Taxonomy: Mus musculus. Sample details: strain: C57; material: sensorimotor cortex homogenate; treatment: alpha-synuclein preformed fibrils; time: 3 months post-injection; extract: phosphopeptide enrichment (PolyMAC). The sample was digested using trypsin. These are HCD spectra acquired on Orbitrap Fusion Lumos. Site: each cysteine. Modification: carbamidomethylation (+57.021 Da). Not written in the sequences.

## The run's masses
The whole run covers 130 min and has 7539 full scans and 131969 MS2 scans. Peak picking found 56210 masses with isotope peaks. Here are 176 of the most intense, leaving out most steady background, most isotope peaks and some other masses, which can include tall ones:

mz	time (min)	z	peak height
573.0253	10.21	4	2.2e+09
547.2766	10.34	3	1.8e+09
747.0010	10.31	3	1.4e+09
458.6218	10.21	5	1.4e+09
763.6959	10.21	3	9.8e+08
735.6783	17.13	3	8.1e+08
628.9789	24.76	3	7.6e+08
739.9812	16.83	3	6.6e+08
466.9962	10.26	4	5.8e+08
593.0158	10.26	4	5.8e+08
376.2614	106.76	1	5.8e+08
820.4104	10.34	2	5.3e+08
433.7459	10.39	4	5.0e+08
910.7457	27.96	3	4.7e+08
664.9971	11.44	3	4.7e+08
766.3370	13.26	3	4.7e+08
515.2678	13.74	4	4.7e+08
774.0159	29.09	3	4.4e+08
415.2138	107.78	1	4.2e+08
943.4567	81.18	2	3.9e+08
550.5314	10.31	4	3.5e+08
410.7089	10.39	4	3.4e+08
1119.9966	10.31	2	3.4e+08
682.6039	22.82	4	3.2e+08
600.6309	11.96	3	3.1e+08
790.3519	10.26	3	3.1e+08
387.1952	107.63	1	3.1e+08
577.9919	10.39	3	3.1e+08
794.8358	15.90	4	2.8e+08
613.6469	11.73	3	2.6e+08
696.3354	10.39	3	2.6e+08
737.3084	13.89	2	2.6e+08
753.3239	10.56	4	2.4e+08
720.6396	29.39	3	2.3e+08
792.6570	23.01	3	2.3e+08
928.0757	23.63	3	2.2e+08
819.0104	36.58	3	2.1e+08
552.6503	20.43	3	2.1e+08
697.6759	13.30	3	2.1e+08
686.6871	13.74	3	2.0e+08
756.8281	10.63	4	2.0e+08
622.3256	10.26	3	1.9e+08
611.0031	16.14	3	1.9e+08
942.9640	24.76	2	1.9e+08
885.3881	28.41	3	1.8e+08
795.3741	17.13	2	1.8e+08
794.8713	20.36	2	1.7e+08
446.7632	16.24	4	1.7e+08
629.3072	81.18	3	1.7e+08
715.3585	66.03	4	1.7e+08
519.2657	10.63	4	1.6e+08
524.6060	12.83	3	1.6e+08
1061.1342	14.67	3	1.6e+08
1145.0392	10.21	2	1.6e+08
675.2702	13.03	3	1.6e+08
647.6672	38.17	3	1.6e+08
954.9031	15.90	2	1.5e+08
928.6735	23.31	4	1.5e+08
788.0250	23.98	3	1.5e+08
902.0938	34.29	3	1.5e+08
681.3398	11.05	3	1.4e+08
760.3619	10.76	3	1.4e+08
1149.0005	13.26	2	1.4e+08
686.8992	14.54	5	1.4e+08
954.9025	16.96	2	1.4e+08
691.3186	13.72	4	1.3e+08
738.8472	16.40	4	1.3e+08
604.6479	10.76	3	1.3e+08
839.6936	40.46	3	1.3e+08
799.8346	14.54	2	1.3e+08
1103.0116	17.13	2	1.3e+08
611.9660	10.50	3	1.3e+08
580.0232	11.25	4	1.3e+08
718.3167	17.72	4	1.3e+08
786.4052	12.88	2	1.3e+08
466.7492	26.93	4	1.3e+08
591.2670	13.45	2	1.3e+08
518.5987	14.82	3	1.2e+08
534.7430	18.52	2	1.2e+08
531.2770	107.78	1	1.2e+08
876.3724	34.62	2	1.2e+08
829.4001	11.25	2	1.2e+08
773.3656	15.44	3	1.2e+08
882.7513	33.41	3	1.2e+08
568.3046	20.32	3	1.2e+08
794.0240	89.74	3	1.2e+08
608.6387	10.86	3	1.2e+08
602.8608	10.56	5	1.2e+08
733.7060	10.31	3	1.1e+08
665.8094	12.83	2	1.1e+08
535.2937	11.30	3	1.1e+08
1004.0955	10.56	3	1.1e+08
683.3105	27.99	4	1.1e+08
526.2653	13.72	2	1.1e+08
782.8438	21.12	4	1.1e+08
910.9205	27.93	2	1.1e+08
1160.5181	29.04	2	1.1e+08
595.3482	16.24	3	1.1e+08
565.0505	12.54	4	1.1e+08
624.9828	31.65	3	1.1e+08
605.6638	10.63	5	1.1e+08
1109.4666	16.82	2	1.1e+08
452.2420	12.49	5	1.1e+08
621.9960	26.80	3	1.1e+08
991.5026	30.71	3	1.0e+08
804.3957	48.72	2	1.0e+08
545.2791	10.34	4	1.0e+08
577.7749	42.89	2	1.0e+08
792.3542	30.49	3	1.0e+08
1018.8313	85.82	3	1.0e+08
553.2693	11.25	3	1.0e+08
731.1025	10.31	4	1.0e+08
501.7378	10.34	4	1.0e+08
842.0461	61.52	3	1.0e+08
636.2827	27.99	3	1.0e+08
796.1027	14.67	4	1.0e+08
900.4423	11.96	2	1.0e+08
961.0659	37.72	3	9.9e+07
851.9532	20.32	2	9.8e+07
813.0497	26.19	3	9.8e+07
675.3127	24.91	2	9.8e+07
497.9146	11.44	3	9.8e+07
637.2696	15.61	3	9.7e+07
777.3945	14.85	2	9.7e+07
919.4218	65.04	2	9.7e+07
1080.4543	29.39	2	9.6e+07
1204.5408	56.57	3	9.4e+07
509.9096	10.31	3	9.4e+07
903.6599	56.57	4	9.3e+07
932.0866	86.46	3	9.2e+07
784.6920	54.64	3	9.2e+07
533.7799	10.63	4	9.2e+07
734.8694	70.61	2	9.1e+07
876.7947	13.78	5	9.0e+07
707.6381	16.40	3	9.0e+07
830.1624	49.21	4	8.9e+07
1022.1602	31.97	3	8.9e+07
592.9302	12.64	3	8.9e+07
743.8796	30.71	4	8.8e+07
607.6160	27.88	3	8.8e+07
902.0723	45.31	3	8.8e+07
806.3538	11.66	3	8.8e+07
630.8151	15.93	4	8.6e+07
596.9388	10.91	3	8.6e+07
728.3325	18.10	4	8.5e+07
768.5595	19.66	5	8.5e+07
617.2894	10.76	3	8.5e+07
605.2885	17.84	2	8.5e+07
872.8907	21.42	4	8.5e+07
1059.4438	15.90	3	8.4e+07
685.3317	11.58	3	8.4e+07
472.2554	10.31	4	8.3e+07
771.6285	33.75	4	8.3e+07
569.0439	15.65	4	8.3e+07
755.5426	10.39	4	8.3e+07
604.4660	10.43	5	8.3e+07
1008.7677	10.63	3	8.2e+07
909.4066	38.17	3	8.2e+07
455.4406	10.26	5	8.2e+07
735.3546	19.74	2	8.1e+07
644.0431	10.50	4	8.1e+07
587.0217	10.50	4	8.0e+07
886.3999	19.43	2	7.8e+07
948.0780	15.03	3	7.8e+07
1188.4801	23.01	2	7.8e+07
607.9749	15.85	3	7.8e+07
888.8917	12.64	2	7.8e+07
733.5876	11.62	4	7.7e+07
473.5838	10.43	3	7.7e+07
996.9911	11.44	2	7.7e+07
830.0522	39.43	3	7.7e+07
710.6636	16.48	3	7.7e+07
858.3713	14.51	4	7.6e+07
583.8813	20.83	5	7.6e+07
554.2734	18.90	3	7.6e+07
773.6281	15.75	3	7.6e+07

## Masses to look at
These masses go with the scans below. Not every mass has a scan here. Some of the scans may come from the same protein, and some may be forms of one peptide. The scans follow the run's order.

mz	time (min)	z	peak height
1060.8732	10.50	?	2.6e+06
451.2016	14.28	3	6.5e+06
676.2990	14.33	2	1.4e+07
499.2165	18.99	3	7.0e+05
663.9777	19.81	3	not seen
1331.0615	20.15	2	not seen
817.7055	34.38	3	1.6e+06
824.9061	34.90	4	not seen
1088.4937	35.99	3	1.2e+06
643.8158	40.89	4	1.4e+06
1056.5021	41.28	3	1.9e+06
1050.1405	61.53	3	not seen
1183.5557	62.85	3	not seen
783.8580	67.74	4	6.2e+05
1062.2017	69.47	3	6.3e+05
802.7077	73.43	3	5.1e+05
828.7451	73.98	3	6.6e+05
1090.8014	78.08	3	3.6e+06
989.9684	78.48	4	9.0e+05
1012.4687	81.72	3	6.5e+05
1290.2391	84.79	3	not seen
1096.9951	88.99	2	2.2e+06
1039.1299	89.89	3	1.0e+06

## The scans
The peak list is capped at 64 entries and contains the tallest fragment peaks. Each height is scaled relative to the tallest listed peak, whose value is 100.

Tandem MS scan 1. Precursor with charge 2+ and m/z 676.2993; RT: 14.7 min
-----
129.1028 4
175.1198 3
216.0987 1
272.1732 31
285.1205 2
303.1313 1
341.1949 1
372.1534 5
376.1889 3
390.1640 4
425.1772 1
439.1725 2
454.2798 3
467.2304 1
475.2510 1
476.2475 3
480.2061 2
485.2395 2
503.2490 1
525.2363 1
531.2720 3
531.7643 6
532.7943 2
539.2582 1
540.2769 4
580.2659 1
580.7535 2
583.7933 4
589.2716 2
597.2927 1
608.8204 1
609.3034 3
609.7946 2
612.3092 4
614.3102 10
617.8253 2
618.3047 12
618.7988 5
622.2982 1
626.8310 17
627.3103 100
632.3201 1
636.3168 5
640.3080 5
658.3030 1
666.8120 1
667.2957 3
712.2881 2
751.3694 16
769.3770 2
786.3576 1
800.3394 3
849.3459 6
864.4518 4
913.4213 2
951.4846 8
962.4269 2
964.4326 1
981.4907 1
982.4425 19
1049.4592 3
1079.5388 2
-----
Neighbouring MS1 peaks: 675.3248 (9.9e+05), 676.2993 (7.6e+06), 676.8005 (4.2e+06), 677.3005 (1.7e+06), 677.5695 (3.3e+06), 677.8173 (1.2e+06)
Assigned peaks:
ion	m/z
y1	175.12
y2	272.17
y3	439.17
y5	712.29
y6	849.35
y6++	425.18
y7	962.43
y8	1049.46
y8++	525.24
y9++	589.27
b3	303.13
b4	390.16
b5	503.25
b6	640.31
b7	800.34
b8	913.42
y3-H3PO4	341.19
y4-H3PO4	454.28
y5-H3PO4	614.31
y6-H3PO4	751.37
y6-H3PO4++	376.19
y7-H3PO4	864.45
y8-H3PO4	951.48
y8-H3PO4++	476.25
y9-H3PO4	1079.54
y9-H3PO4++	540.28
y9-H2O++	580.27
y9-NH3++	580.75
y10-H3PO4++	583.79
b3-H2O	285.12
b4-H2O	372.15
b5-H2O	485.24
b6-H2O	622.30
b9-H3PO4	982.44
a5	475.25
a6	612.31
parent-H3PO4++	627.31
parent-H2O++	667.30
internal SQ	216.10
Best match: SSQSLHCLS[Phospho]PR
P(correct): 99%
Source protein: Copine-6 (Cpne6, Q9Z140)

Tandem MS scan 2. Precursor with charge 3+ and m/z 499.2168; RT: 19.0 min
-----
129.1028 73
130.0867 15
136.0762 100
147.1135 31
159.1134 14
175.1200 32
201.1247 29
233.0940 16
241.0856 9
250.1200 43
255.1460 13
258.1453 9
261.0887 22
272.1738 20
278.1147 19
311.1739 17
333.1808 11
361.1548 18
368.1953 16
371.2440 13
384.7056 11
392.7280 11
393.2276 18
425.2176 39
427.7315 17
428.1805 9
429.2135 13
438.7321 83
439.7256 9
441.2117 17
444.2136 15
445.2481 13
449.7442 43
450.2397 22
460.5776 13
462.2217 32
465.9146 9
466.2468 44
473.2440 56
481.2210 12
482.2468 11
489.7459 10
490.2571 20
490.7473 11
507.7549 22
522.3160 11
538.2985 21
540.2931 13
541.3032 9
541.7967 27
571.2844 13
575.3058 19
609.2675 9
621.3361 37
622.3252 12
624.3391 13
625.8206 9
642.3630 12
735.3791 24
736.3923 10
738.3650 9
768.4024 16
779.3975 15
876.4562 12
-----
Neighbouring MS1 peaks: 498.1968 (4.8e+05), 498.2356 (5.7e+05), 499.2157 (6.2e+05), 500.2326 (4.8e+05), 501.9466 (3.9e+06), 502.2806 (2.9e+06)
Assigned peaks:
ion	m/z
y1	175.12
y2	272.17
y4	522.32
y6	779.40
y7	876.46
y7++	438.73
y10++	609.27
b2	278.11
y2-NH3	255.15
y8-H3PO4++	473.24
b2-NH3	261.09
a2	250.12
imm(Y)	136.08
Best match: NYSSS[Phospho]PPCHLPR as its M+1 isotope
P(correct): 50%
Close rivals: NYS[Phospho]SSPPCHLPR as its M+1 isotope (25%); NYSS[Phospho]SPPCHLPR as its M+1 isotope (15%)
The doubt is over which residue is modified.
Source protein: Transcriptional repressor NF-X1 (Nfx1, B1AY10)

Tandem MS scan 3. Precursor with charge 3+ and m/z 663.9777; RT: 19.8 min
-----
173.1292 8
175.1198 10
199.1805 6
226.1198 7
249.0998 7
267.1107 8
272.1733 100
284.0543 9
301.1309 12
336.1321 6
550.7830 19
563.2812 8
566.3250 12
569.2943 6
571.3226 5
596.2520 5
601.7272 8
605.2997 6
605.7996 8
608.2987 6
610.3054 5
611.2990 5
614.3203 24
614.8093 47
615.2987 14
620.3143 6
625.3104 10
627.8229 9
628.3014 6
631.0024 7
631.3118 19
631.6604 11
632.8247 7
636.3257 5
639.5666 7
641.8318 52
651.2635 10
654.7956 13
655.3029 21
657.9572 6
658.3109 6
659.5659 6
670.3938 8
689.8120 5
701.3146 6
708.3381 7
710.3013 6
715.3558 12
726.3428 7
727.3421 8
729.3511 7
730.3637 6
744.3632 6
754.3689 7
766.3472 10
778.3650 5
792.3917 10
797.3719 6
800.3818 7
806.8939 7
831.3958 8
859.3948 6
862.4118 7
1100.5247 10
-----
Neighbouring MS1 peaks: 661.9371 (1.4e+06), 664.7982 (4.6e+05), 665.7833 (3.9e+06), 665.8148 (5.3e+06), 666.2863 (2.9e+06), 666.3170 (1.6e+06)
Assigned peaks:
ion	m/z
y1	175.12
y2	272.17
y5	571.32
y6	670.39
b2	267.11
b13++	766.35
b2-H2O	249.10
b3-H3PO4	336.13
b10-H2O++	601.73
b11-H2O++	651.26
internal PSESEK	658.31
Best match: EHS[Phospho]PSESEKEVVIADPR as its M+1 isotope
P(correct): 60%
Close rivals: EHSPSES[Phospho]EKEVVIADPR as its M+1 isotope (5%)
The doubt is over which residue is modified.
Source protein: Transcriptional repressor NF-X1 (Nfx1, B1AY10), if the peptide is right

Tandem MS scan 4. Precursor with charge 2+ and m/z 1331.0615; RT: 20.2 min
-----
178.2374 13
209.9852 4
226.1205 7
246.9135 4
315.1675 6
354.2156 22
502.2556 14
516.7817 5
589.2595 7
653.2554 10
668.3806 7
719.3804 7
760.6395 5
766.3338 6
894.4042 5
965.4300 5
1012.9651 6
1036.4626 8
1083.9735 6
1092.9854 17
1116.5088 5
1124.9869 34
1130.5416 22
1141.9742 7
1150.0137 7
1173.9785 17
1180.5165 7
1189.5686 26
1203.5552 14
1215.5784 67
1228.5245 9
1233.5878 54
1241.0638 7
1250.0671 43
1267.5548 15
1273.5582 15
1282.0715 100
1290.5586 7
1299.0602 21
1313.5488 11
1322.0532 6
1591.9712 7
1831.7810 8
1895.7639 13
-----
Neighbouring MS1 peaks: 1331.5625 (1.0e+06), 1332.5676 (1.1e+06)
Assigned peaks:
ion	m/z
y5	653.26
y6	766.33
y7	894.40
y8	965.43
y9	1036.46
y11	1180.52
y12	1267.55
y21++	1173.98
b3	315.17
b6	668.38
b18	1895.76
y12-CH4SO	1203.56
y21-H3PO4++	1124.99
y21-CH4SO++	1141.97
parent-H3PO4++	1282.07
parent-CH4SO++	1299.06
parent-H2O++	1322.05
internal PQK	354.22
Best match: SLNPQKS[Phospho]GEEEDSGSAAQLGM[Oxidation]CNR
P(correct): 90%
Source protein: Huntingtin (Htt, P42859)

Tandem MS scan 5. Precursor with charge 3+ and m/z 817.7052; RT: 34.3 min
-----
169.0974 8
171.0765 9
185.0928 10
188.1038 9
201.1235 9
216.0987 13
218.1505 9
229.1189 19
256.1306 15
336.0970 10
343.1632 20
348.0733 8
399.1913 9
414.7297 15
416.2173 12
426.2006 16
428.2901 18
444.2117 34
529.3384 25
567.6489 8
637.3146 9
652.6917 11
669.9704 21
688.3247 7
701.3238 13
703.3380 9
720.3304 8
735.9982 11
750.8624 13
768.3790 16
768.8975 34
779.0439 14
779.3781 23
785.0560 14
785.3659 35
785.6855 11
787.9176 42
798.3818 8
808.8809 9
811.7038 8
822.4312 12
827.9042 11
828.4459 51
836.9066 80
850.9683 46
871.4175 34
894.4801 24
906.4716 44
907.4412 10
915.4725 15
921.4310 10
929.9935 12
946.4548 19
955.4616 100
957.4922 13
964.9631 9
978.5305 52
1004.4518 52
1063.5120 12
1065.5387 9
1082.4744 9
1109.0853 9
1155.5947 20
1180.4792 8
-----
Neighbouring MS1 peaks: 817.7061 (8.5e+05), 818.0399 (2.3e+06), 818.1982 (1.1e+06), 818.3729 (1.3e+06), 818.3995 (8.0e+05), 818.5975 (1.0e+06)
Assigned peaks:
ion	m/z
y2	218.15
y4	428.29
y5	529.34
y8	828.45
y8++	414.73
y9	957.49
y11	1155.59
y15++	836.91
y18++	1004.45
b2	229.12
b3	343.16
b4	444.21
y14-H2O++	779.38
y15-H3PO4++	787.92
y15-H2O++	827.90
y16-H3PO4++	871.42
y18-H3PO4++	955.46
b4-H2O	426.20
a2	201.12
a4	416.22
parent-H2O+++	811.70
internal PA	169.10
internal PS	185.09
internal NT-CO	188.10
internal NT	216.10
internal PAS[Phospho]	336.10
Best match: LDNTPAS[Phospho]PPRS[Phospho]PTEPSDTPIAK
P(correct): 98%
Source protein: Transforming acidic coiled-coil-containing protein 2 (Tacc2, Q9JJG0)

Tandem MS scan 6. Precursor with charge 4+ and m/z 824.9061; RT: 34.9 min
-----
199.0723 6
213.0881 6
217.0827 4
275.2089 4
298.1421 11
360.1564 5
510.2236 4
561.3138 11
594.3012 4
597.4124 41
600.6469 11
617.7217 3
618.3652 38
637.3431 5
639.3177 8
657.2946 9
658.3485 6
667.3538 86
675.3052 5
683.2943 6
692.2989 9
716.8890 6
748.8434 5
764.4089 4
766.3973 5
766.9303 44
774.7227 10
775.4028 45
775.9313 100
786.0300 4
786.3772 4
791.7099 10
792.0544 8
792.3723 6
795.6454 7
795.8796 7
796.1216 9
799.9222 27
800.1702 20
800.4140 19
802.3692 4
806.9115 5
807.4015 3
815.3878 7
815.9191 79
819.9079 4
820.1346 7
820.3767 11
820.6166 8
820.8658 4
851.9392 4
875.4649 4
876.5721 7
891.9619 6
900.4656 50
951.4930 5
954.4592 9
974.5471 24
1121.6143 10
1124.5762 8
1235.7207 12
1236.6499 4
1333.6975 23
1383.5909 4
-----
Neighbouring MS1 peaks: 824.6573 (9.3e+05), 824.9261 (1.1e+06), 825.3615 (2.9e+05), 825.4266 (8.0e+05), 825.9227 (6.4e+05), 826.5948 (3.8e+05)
Assigned peaks: no assignments
Best match: no confident match

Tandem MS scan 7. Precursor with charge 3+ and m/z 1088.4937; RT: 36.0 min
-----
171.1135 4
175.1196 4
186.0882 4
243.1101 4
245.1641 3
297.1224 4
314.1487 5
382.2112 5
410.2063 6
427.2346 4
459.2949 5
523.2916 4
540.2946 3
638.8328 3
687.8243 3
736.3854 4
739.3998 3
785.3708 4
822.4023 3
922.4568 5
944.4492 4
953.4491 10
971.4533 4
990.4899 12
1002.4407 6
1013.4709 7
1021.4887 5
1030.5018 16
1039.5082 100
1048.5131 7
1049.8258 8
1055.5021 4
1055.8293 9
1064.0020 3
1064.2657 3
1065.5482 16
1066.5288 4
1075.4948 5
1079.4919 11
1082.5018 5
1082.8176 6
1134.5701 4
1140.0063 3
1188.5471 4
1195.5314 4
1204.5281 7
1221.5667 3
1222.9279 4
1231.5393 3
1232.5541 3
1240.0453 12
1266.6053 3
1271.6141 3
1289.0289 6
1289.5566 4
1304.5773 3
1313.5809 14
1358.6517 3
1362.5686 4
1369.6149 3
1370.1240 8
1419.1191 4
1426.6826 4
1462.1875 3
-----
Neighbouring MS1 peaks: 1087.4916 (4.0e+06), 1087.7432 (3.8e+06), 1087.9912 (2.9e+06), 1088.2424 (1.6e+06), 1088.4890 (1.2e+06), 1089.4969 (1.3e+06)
Assigned peaks:
ion	m/z
y1	175.12
y11++	687.82
y18++	1002.44
y23++	1289.03
y24++	1362.57
y25++	1419.12
b2	243.11
b3	314.15
b4	427.23
y11-H3PO4++	638.83
y18-H3PO4++	953.45
y20-H3PO4++	1075.49
y21-H3PO4++	1140.01
y22-H3PO4++	1204.53
y23-H3PO4++	1240.05
y24-H3PO4++	1313.58
y25-H3PO4++	1370.12
y26-H3PO4++	1426.68
y27-H3PO4++	1462.19
b3-NH3	297.12
b4-NH3	410.21
b5-NH3	523.29
parent-H3PO4+++	1055.83
parent-NH3+++	1082.82
Best match: QNALLFAEEEDGEAGAEDKRS[Phospho]QEEAPGHR
P(correct): 90%
Source protein: Neurosecretory protein VGF (Vgf, Q0VGU4)

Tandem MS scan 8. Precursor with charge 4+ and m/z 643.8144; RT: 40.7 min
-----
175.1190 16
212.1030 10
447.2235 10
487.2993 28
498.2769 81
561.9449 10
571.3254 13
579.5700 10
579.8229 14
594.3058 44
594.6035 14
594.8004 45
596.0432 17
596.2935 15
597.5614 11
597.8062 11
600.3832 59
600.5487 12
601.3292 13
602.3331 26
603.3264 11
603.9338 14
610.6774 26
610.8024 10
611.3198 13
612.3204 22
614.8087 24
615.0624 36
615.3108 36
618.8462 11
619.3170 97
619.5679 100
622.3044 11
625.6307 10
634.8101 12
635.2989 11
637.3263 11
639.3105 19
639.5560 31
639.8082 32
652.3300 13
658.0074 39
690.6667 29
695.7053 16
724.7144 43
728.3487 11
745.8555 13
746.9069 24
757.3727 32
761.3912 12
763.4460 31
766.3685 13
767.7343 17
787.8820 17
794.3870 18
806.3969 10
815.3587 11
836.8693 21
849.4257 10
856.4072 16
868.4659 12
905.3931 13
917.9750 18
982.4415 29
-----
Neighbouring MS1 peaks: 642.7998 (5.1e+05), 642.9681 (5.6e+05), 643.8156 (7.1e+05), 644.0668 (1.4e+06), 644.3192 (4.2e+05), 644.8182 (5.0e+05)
Assigned peaks:
ion	m/z
y1	175.12
y4	487.30
y5	600.38
y6	763.45
y12++	746.91
y12+++	498.28
y16+++	690.67
y18+++	757.37
b14++	836.87
b15++	905.39
b15+++	603.93
y15-H3PO4++	917.98
b9-H3PO4	982.44
b14-H3PO4++	787.88
b15-H3PO4++	856.41
parent-H3PO4++++	619.32
parent-H2O++++	639.31
parent-NH3++++	639.56
internal PN	212.10
parent-H3PO4++++ iso1	619.57
parent-NH3++++ iso1	639.81
Best match: SSQSLHCLS[Phospho]PRQPNHYLQALR
P(correct): 75%
Close rivals: SS[Phospho]QSLHCLSPRQPNHYLQALR (10%); SSQS[Phospho]LHCLSPRQPNHYLQALR (5%); S[Phospho]SQSLHCLSPRQPNHYLQALR (5%)
The doubt is over which residue is modified.
Source protein: Copine-6 (Cpne6, Q9Z140)

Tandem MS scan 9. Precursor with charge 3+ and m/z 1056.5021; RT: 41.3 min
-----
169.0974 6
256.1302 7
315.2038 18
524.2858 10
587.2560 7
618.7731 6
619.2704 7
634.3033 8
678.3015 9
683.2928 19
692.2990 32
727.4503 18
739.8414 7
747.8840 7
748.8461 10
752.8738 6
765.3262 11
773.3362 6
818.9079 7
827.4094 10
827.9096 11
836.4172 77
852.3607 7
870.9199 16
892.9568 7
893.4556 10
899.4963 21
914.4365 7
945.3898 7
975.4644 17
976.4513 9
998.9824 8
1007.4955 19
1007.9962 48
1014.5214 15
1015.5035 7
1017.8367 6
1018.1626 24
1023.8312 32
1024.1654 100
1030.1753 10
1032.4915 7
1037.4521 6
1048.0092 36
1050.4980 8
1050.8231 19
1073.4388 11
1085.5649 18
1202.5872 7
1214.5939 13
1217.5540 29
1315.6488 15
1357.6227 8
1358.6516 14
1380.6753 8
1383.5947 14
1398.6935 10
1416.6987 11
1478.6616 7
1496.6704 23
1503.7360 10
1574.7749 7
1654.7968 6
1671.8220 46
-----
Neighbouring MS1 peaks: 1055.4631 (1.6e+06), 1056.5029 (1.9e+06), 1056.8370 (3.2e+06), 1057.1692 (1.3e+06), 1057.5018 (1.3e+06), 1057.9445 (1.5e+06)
Assigned peaks:
ion	m/z
y3	315.20
y7	727.45
y9	899.50
y10	1014.52
y11	1085.56
y12	1214.59
y13	1315.65
y14	1416.70
y15	1503.74
y16	1574.77
y17	1671.82
y17++	836.42
y18++	892.96
b7	765.33
b8	852.36
b13	1383.59
b13++	692.30
b14	1496.67
b14++	748.85
y17-NH3	1654.80
y17-NH3++	827.91
b12-H2O++	618.77
b12-NH3++	619.27
b13-H2O++	683.29
b14-H3PO4	1398.69
b14-H2O	1478.66
b14-H2O++	739.84
b17-H3PO4++	827.41
parent-H3PO4+++	1023.83
parent-H2O+++	1050.50
parent-NH3+++	1050.82
internal PA	169.10
internal SPA	256.13
y18++ iso1	893.46
parent-H3PO4+++ iso1	1024.17
Best match: T[Phospho]PSSPSKSPASFEIPASTTEADGDGLNKPAK
P(correct): 40%
Close rivals: TPSS[Phospho]PSKSPASFEIPASTTEADGDGLNKPAK (30%); TPS[Phospho]SPSKSPASFEIPASTTEADGDGLNKPAK (5%); TPSSPSKS[Phospho]PASFEIPASTTEADGDGLNKPAK (5%)
The doubt is over which residue is modified.
Source protein: Transforming acidic coiled-coil-containing protein 2 (Tacc2, Q9JJG0)

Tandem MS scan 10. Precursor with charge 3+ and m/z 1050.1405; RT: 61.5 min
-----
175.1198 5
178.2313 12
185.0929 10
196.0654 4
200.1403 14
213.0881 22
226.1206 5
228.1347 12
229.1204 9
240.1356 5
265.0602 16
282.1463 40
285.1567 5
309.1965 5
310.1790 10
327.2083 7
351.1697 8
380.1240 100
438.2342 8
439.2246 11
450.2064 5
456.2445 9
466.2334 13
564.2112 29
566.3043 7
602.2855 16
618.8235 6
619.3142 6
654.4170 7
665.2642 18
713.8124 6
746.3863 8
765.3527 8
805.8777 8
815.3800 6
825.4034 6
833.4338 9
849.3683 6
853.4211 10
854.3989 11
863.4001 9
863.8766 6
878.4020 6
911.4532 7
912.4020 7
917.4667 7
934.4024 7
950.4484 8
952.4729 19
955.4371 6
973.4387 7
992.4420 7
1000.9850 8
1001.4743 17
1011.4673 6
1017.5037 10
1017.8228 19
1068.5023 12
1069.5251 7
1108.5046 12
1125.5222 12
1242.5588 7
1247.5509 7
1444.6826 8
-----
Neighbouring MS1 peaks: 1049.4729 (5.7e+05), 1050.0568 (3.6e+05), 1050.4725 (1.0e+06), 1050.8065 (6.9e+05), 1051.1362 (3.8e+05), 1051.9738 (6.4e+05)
Assigned peaks:
ion	m/z
y3	380.12
y5	564.21
y6	665.26
b2	228.13
b3	327.21
b4	456.24
b5	619.31
b7	853.42
b9	1068.50
b10	1125.52
b23++	1242.56
y2-H3PO4	185.09
y2-H2O	265.06
y3-H3PO4	282.15
y5-H3PO4	466.23
y17-H3PO4++	863.40
b3-H2O	309.20
b3-NH3	310.18
b4-H2O	438.23
b4-NH3	439.22
b5-NH3	602.29
b6-NH3	765.35
b10-NH3	1108.50
a2	200.14
internal PGA	226.12
internal VE	229.12
Best match: QVVEYYASQGISPGAPRPST[Phospho]PAM[Oxidation]TPSPS[Phospho]P
P(correct): 40%
Close rivals: QVVEYYASQGIS[Phospho]PGAPRPSTPAM[Oxidation]TPSPS[Phospho]P (25%); QVVEYYASQGISPGAPRPS[Phospho]TPAM[Oxidation]TPSPS[Phospho]P (15%); QVVEYYASQGISPGAPRPSTPAM[Oxidation]T[Phospho]PSPS[Phospho]P (5%)
The doubt is over which residue is modified.
Source protein: Copine-6 (Cpne6, Q9Z140)

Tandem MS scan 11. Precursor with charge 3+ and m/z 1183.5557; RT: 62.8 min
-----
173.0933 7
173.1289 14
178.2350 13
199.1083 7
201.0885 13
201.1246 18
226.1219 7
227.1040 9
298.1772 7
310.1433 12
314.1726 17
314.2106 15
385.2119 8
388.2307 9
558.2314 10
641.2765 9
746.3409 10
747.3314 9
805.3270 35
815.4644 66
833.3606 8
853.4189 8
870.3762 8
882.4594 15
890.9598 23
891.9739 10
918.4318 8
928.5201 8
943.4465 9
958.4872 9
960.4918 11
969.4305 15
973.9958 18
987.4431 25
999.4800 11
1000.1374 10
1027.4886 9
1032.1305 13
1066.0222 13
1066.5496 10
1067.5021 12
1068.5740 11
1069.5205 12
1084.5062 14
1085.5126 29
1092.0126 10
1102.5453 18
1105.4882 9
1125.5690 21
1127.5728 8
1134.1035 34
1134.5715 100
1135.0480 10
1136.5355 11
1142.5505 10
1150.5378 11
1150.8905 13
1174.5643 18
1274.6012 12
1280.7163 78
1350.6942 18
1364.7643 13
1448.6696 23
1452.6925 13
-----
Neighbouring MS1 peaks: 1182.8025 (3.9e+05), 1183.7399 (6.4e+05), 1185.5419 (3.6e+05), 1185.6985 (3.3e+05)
Assigned peaks: no assignments
Best match: unknown

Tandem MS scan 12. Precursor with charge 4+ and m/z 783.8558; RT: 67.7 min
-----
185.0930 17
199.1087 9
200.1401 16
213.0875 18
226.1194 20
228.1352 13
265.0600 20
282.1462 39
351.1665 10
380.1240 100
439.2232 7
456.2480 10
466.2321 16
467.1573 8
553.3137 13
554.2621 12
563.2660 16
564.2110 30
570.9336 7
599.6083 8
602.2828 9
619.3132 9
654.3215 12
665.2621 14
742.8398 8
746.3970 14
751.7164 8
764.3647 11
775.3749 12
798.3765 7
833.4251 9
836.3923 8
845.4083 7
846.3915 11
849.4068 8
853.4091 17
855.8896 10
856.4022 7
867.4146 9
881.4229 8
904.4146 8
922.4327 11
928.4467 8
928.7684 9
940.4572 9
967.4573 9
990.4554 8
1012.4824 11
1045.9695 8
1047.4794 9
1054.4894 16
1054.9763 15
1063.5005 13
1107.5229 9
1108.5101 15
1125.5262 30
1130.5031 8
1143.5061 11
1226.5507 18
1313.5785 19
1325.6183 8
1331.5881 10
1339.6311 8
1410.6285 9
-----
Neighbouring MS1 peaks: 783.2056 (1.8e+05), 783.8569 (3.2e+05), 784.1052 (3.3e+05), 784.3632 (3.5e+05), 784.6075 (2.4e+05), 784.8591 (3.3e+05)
Assigned peaks:
ion	m/z
y3	380.12
y4	467.16
y5	564.21
y6	665.26
b2	228.14
b4	456.25
b5	619.31
b7	853.41
b8	940.46
b10	1125.53
y2-H3PO4	185.09
y2-H2O	265.06
y3-H3PO4	282.15
y5-H3PO4	466.23
y14-H3PO4++	742.84
b4-NH3	439.22
b5-NH3	602.28
b6-H2O	764.36
b7-NH3	836.39
b8-H2O	922.43
b10-H2O	1107.52
b10-NH3	1108.51
a2	200.14
internal TP	199.11
internal PGA	226.12
Best match: QVVEYYASQGISPGAPRPST[Phospho]PAMTPSPS[Phospho]P
P(correct): 30%
Close rivals: QVVEYYASQGISPGAPRPS[Phospho]TPAMTPSPS[Phospho]P (30%); QVVEYYASQGIS[Phospho]PGAPRPSTPAMTPSPS[Phospho]P (20%); QVVEYYASQGISPGAPRPSTPAMT[Phospho]PSPS[Phospho]P (10%)
The doubt is over which residue is modified.
Source protein: Copine-6 (Cpne6, Q9Z140)

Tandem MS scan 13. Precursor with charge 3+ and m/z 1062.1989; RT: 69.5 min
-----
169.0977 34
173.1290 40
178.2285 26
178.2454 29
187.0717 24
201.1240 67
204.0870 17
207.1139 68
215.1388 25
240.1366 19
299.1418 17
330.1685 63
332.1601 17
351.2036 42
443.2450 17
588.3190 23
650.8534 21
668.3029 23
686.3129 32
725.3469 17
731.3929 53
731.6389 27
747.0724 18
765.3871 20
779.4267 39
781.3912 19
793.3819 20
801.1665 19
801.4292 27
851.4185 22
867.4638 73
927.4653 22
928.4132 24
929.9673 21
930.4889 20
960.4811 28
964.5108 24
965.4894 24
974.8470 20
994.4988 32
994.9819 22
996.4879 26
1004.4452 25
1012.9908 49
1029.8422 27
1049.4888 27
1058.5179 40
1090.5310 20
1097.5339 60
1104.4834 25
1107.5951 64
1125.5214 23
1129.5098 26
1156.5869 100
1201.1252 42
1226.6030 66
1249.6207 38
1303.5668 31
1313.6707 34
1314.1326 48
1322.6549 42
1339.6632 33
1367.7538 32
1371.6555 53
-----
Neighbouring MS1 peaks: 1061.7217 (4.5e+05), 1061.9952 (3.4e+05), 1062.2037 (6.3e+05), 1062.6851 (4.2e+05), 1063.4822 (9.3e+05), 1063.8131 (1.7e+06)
Assigned peaks:
ion	m/z
y15	1367.75
y19++	929.97
y20++	965.49
y22++	1058.52
y24++	1156.59
y26++	1249.62
y28++	1313.67
b2	201.12
b3	330.17
b4	443.25
y24-H3PO4++	1107.60
b8-H2O	725.35
b16-NH3++	781.39
a2	173.13
Best match: SLELN[Deamidated]GAGEPVEGAPRAS[Phospho]PGPGGLSGGESLLVK as its M+1 isotope
P(correct): 80%
Close rivals: SLELNGAGEPVEGAPRAS[Phospho]PGPGGLSGGESLLVK as its M+2 isotope (5%)
A deamidated peptide is hard to tell from a heavier isotope of the unmodified one.
Source protein: Striatin-4 (Strn4, P58404)

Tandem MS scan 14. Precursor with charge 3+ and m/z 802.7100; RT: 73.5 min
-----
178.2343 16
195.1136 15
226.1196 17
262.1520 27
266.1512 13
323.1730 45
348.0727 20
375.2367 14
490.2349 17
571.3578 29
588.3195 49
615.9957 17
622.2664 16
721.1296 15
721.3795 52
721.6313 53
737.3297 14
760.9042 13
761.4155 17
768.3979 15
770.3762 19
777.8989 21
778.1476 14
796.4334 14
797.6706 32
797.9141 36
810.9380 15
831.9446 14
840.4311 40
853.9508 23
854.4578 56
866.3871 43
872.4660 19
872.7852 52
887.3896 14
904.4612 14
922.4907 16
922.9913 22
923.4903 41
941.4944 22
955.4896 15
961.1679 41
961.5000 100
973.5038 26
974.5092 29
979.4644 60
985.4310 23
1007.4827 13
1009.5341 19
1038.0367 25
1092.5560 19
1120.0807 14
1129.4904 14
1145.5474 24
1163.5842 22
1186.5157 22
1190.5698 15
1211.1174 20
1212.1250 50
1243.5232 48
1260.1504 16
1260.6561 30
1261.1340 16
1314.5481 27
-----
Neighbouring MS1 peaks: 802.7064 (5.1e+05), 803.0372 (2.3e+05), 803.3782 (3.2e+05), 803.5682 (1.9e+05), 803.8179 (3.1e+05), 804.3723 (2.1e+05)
Assigned peaks:
ion	m/z
y2	262.15
y3	375.24
y5	571.36
y8	985.43
y10	1129.49
y11	1186.52
y12	1243.52
y12++	622.27
y13	1314.55
b7	737.33
b8	866.39
b9	979.46
b9++	490.23
b10	1092.56
b11	1163.58
y12-H3PO4	1145.55
b8-H3PO4	768.40
Best match: GRSGS[Phospho]IVELLAGGGSSCS[Phospho]PVLSR
P(correct): 55%
Close rivals: GRS[Phospho]GSIVELLAGGGSSCS[Phospho]PVLSR (20%); GRSGS[Phospho]IVELLAGGGSS[Phospho]CSPVLSR (10%); GRS[Phospho]GSIVELLAGGGSS[Phospho]CSPVLSR (5%)
The doubt is over which residue is modified.
Source protein: Huntingtin (Htt, P42859)

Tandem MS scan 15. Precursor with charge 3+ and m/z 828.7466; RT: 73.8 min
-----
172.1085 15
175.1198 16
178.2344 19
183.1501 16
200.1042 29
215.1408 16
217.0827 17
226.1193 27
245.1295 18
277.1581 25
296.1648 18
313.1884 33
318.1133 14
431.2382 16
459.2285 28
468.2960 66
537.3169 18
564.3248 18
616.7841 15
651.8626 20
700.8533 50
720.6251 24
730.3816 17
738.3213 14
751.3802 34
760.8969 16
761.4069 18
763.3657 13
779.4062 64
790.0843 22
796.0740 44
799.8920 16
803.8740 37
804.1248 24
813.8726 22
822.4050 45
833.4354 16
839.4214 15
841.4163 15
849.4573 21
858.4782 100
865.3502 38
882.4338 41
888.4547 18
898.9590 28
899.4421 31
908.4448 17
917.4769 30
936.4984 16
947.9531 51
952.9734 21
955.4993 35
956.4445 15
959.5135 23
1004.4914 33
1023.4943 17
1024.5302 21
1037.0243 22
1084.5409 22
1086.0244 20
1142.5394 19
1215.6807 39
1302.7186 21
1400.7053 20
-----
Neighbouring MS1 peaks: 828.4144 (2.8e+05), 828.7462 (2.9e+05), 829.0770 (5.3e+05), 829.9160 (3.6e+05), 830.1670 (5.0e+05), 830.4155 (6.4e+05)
Assigned peaks:
ion	m/z
y1	175.12
y4	468.30
y8	959.51
y12	1400.71
y12++	700.85
y13++	751.38
y15++	882.43
y16++	947.95
y17++	1004.49
y18++	1086.02
b2	200.10
b3	313.19
y5-H3PO4	537.32
y12-H3PO4	1302.72
y12-H3PO4++	651.86
y14-H2O++	799.89
y15-H3PO4++	833.44
y16-H3PO4++	898.96
y17-H3PO4++	955.50
y18-H3PO4++	1037.02
b3-NH3	296.16
b4-NH3	459.23
a2	172.11
parent-H2O+++	822.41
internal DT	217.08
internal PQ	226.12
internal LY	277.16
Best match: QALYLMFDTPQESPVKS[Phospho]PPVR as its M+1 isotope
P(correct): 98%
Source protein: Transforming acidic coiled-coil-containing protein 2 (Tacc2, Q9JJG0)

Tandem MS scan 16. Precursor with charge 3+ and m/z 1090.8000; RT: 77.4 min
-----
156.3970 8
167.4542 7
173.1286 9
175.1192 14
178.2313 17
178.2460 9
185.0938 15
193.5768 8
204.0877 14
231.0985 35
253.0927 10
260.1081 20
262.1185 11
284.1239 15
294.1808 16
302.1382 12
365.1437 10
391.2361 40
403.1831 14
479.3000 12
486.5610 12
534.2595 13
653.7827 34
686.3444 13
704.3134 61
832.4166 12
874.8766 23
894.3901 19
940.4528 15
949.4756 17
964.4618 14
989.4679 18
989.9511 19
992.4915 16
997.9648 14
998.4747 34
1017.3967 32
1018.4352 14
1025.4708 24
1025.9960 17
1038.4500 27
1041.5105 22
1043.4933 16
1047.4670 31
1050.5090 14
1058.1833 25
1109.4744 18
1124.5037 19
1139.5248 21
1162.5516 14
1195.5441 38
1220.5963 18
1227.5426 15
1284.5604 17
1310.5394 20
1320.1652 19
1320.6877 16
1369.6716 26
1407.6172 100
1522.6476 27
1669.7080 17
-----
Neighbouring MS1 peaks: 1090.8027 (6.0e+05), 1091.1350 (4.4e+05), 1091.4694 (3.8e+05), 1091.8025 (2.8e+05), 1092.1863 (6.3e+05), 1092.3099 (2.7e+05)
Assigned peaks:
ion	m/z
y2	294.18
y3	391.24
y8	964.46
y9	1124.50
y10	1195.54
y12	1407.62
y12++	704.31
y13	1522.65
y14	1669.71
b2	260.11
b7	894.39
b9	1109.47
b14++	874.88
b11-H2O++	653.78
internal PDA	284.12
Best match: MQES[Phospho]PKLSQQSYNFDPDACEESLDPFK
P(correct): 85%
Source protein: Transforming acidic coiled-coil-containing protein 2 (Tacc2, Q9JJG0)

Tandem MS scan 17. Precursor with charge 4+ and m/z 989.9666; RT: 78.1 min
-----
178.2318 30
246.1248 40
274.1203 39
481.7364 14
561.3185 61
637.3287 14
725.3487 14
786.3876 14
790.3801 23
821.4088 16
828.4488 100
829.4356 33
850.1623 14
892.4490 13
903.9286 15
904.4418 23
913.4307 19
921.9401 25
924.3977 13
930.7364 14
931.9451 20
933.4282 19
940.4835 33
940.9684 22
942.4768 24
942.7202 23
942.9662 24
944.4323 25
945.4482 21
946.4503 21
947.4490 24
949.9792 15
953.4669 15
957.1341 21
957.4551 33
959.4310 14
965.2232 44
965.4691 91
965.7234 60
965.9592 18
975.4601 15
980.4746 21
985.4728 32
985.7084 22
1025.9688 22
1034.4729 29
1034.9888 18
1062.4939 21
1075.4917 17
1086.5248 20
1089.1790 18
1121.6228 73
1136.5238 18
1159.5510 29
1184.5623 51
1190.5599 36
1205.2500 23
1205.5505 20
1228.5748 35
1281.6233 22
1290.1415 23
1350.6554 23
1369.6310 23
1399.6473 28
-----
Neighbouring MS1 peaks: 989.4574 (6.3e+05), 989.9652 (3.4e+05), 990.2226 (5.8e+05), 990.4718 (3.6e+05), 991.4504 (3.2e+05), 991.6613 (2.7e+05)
Assigned peaks:
ion	m/z
y8	828.45
y11	1121.62
y11++	561.32
y16++	903.93
y17++	953.47
y18++	1034.99
y21++	1184.56
b2	274.12
b8	944.43
b10	1159.55
b19++	1025.97
b20++	1075.49
b22++	1190.56
y13-H3PO4	1350.66
a2	246.12
parent-H3PO4++++	965.22
parent-NH3++++	985.47
parent-H3PO4++++ iso1	965.47
parent-H3PO4++++ iso2	965.72
Best match: SWASLFHDSKPSASSPMAYVETKCS[Phospho]PPVPSPLASEK as its M+1 isotope
P(correct): 65%
Close rivals: SWASLFHDSKPSASSPMAY[Phospho]VETKCSPPVPSPLASEK as its M+1 isotope (10%); SWASLFHDSKPSASSPMAYVET[Phospho]KCSPPVPSPLASEK as its M+1 isotope (10%)
The doubt is over which residue is modified.
Source protein: Ubiquitin carboxyl-terminal hydrolase 10 (Usp10, P52479)

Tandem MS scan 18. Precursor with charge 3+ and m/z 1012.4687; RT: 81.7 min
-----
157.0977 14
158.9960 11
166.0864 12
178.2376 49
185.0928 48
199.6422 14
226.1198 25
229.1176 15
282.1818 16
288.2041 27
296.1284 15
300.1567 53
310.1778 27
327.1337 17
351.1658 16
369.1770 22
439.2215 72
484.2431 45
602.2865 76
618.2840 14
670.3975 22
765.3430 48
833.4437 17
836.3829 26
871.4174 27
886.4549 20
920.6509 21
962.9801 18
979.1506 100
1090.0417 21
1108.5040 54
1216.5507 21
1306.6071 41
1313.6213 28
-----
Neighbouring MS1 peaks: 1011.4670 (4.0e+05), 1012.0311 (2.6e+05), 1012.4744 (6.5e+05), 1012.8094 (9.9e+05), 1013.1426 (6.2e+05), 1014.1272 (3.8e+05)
Assigned peaks:
ion	m/z
y3	300.16
y5	484.24
b3	310.18
b4	439.22
b5	602.29
b6	765.34
b7	836.38
b10	1108.50
y2-H2O	185.09
y4-H2O	369.18
a3	282.18
internal PGA	226.12
internal VE	229.12
internal YY	327.13
Best match: [Gln->pyro-Glu]-QVVEYYASQGIS[Phospho]PGAPRPSTPAMTPSPSP
P(correct): 50%
Close rivals: [Gln->pyro-Glu]-QVVEYYASQGISPGAPRPST[Phospho]PAMTPSPSP (20%); [Gln->pyro-Glu]-QVVEYYASQGISPGAPRPS[Phospho]TPAMTPSPSP (10%); [Gln->pyro-Glu]-QVVEYYASQGISPGAPRPSTPAMT[Phospho]PSPSP (5%)
The doubt is over which residue is modified.
Source protein: Copine-6 (Cpne6, Q9Z140)

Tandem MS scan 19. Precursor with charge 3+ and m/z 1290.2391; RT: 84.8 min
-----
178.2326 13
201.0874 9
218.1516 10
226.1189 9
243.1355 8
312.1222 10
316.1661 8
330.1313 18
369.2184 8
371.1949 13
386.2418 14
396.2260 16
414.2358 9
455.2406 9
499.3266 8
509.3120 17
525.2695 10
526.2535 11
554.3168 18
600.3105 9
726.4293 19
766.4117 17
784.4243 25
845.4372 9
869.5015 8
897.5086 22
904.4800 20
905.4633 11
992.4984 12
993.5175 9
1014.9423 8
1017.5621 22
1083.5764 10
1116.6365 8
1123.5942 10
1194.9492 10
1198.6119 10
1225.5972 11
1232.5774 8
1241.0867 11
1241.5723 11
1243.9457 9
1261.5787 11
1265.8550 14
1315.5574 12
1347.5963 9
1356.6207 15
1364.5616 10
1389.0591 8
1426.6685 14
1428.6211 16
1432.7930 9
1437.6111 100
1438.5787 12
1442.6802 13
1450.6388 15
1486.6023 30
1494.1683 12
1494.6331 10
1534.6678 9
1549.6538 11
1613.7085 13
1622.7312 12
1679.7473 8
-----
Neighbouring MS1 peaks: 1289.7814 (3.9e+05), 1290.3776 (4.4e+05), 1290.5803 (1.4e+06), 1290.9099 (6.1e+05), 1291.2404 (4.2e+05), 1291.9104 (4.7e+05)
Assigned peaks:
ion	m/z
y6	726.43
y9	1083.58
y10	1198.61
y12	1442.68
y24++	1486.60
b5	414.24
b8	784.42
b9	897.51
y22-H3PO4++	1315.56
y24-H3PO4++	1437.61
y25-H3PO4++	1494.17
b5-H2O	396.23
b6-H2O	509.31
b8-H2O	766.41
a5	386.24
internal LE	243.14
internal LEQ	371.19
Best match: LGGSVLEQIPFLQNCEDEDS[Phospho]DEDDELDSVQHKK
P(correct): 90%
Source protein: Striatin-4 (Strn4, P58404)

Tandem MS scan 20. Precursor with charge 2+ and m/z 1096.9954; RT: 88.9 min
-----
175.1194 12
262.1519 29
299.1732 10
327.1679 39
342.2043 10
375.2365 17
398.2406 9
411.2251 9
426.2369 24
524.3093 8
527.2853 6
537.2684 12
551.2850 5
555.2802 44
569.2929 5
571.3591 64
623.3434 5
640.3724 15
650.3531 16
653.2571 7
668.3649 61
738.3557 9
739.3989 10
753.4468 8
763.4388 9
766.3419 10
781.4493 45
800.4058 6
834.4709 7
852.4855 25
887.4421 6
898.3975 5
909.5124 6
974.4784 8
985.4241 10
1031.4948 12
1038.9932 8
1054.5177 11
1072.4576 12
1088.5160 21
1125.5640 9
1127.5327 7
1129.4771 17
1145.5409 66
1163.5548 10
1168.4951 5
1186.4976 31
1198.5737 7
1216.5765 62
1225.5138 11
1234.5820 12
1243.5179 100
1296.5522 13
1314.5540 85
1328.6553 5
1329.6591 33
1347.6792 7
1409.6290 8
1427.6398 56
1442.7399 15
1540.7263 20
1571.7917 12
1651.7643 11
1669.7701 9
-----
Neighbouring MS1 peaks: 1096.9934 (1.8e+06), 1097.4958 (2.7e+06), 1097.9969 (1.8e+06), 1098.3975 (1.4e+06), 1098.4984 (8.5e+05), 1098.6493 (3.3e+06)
Assigned peaks:
ion	m/z
y1	175.12
y2	262.15
y3	375.24
y5	571.36
y6	738.36
y7	898.40
y8	985.42
y9	1072.46
y10	1129.48
y11	1186.50
y12	1243.52
y13	1314.55
y14	1427.64
y15	1540.73
y16	1669.77
b6	653.26
b7	766.34
y7-H3PO4	800.41
y8-H3PO4	887.44
y9-H3PO4	974.48
y10-H3PO4	1031.49
y11-H3PO4	1088.52
y11-H2O	1168.50
y12-H3PO4	1145.54
y12-H2O	1225.51
y13-H3PO4	1216.58
y13-H2O	1296.55
y14-H3PO4	1329.66
y14-H2O	1409.63
y15-H3PO4	1442.74
y16-H3PO4	1571.79
y16-H2O	1651.76
b4-H3PO4	327.17
b5-H3PO4	426.24
b6-H3PO4	555.28
b7-H3PO4	668.36
b8-H3PO4	781.45
b9-H3PO4	852.49
b10-H3PO4	909.51
internal LAGG	299.17
internal IVE	342.20
Best match: SGS[Phospho]IVELLAGGGSSCS[Phospho]PVLSR
P(correct): 70%
Close rivals: S[Phospho]GSIVELLAGGGSSCS[Phospho]PVLSR (25%)
The doubt is over which residue is modified.
Source protein: Huntingtin (Htt, P42859)

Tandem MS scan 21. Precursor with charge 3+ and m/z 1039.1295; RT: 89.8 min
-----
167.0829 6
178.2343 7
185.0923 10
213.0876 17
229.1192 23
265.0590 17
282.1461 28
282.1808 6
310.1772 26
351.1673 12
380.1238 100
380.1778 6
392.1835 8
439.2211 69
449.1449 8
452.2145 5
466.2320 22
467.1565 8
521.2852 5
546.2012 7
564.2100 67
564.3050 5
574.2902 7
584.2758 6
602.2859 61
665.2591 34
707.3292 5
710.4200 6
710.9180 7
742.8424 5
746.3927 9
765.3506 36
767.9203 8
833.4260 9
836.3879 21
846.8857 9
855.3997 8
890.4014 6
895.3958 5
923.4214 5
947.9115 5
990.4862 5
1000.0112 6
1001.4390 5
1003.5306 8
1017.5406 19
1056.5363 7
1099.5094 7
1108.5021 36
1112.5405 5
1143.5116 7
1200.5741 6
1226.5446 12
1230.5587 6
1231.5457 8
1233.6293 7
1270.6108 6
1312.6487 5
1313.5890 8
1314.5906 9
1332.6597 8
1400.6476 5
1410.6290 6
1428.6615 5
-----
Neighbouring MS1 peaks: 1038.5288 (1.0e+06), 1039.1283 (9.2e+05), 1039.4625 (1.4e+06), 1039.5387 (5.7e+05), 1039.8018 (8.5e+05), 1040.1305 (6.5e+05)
Assigned peaks:
ion	m/z
y3	380.12
y4	467.16
y5	564.21
y6	665.26
b3	310.18
b4	439.22
b5	602.29
b6	765.35
b7	836.39
b8	923.42
b10	1108.50
y2-H3PO4	185.09
y2-H2O	265.06
y3-H3PO4	282.15
y4-H2O	449.14
y5-H3PO4	466.23
y5-H2O	546.20
y14-H3PO4++	742.84
y17-H3PO4++	855.40
b5-H2O	584.28
a3	282.18
a5	574.29
internal VE	229.12
internal VEY	392.18
Best match: [Gln->pyro-Glu]-QVVEYYASQGISPGAPRPST[Phospho]PAMTPSPS[Phospho]P
P(correct): 60%
Close rivals: [Gln->pyro-Glu]-QVVEYYASQGISPGAPRPS[Phospho]TPAMTPSPS[Phospho]P (25%); [Gln->pyro-Glu]-QVVEYYASQGIS[Phospho]PGAPRPSTPAMTPSPS[Phospho]P (10%)
The doubt is over which residue is modified.
Source protein: Copine-6 (Cpne6, Q9Z140)

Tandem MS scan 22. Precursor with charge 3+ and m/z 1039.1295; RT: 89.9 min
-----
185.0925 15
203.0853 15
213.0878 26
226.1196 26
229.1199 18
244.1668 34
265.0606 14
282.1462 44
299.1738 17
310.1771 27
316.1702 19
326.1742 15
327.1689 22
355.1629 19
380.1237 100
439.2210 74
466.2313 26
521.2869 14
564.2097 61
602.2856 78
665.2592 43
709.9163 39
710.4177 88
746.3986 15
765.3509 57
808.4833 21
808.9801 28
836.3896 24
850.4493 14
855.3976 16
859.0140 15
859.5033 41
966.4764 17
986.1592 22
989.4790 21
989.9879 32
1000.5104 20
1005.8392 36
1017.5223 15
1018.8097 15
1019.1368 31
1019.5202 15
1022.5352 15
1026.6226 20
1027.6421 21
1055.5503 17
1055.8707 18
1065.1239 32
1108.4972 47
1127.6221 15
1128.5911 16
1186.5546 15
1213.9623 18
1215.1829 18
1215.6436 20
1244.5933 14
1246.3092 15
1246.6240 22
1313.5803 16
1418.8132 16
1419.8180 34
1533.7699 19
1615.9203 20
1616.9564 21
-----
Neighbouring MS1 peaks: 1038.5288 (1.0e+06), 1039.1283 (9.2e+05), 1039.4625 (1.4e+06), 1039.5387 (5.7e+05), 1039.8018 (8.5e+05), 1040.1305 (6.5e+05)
Assigned peaks:
ion	m/z
y3	380.12
y5	564.21
y6	665.26
b3	310.18
b4	439.22
b5	602.29
b6	765.35
b7	836.39
b10	1108.50
y2-H3PO4	185.09
y2-H2O	265.06
y3-H3PO4	282.15
y5-H3PO4	466.23
y17-H3PO4++	855.40
internal PGA	226.12
internal QGI	299.17
Best match: [Gln->pyro-Glu]-QVVEYYASQGISPGAPRPST[Phospho]PAMTPSPS[Phospho]P
P(correct): 40%
Close rivals: [Gln->pyro-Glu]-QVVEYYASQGISPGAPRPSTPAMT[Phospho]PSPS[Phospho]P (15%); [Gln->pyro-Glu]-QVVEYYASQGISPGAPRPS[Phospho]TPAMTPSPS[Phospho]P (15%); [Gln->pyro-Glu]-QVVEYYASQGIS[Phospho]PGAPRPSTPAMTPSPS[Phospho]P (15%)
The doubt is over which residue is modified.
Source protein: Copine-6 (Cpne6, Q9Z140)

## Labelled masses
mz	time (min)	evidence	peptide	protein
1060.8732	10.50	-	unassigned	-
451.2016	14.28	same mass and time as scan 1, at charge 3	SSQSLHCLS[Phospho]PR	Cpne6
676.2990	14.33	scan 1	SSQSLHCLS[Phospho]PR	Cpne6
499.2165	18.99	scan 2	NYSSS[Phospho]PPCHLPR as its M+1 isotope (site uncertain)	Nfx1
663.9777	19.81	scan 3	EHS[Phospho]PSESEKEVVIADPR as its M+1 isotope (uncertain)	Nfx1, if the peptide is right
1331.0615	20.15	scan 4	SLNPQKS[Phospho]GEEEDSGSAAQLGM[Oxidation]CNR	Htt
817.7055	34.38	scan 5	LDNTPAS[Phospho]PPRS[Phospho]PTEPSDTPIAK	Tacc2
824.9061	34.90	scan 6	unassigned	-
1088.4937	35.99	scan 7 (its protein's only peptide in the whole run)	QNALLFAEEEDGEAGAEDKRS[Phospho]QEEAPGHR	Vgf (rests on one peptide)
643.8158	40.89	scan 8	SSQSLHCLS[Phospho]PRQPNHYLQALR (site uncertain)	Cpne6
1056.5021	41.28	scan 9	T[Phospho]PSSPSKSPASFEIPASTTEADGDGLNKPAK (site uncertain)	Tacc2
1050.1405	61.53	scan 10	QVVEYYASQGISPGAPRPST[Phospho]PAM[Oxidation]TPSPS[Phospho]P (site uncertain)	Cpne6
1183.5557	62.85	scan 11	unassigned	-
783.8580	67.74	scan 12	QVVEYYASQGISPGAPRPST[Phospho]PAMTPSPS[Phospho]P (site uncertain)	Cpne6
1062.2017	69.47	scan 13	SLELN[Deamidated]GAGEPVEGAPRAS[Phospho]PGPGGLSGGESLLVK as its M+1 isotope (uncertain)	Strn4
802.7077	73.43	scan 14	GRSGS[Phospho]IVELLAGGGSSCS[Phospho]PVLSR (site uncertain)	Htt
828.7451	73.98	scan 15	QALYLMFDTPQESPVKS[Phospho]PPVR as its M+1 isotope	Tacc2
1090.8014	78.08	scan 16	MQES[Phospho]PKLSQQSYNFDPDACEESLDPFK	Tacc2
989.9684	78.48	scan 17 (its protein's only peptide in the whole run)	SWASLFHDSKPSASSPMAYVETKCS[Phospho]PPVPSPLASEK as its M+1 isotope (site uncertain)	Usp10 (rests on one peptide)
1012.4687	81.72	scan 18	[Gln->pyro-Glu]-QVVEYYASQGIS[Phospho]PGAPRPSTPAMTPSPSP (site uncertain)	Cpne6
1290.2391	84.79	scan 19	LGGSVLEQIPFLQNCEDEDS[Phospho]DEDDELDSVQHKK	Strn4
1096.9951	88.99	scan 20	SGS[Phospho]IVELLAGGGSSCS[Phospho]PVLSR (site uncertain)	Htt
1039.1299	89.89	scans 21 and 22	[Gln->pyro-Glu]-QVVEYYASQGISPGAPRPST[Phospho]PAMTPSPS[Phospho]P (site uncertain)	Cpne6

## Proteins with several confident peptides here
- Scans 1, 8, 10, 12, 18, 21 and 22: 3 peptides of Copine-6 (Cpne6, Q9Z140). These scans cover residues 322-342 and 529-557 of its 557 residues.
- Scans 4, 14 and 20: 3 peptides of Huntingtin (Htt, P42859). These scans cover residues 394-416 and 1847-1870 of its 3119 residues.
- Scans 5, 9, 15 and 16: 4 peptides of Transforming acidic coiled-coil-containing protein 2 (Tacc2, Q9JJG0). These scans cover residues 504-525, 549-575, 580-610 and 747-767 of its 1149 residues.
- Scans 13 and 19: 2 peptides of Striatin-4 (Strn4, P58404). These scans cover residues 206-238 and 257-289 of its 760 residues.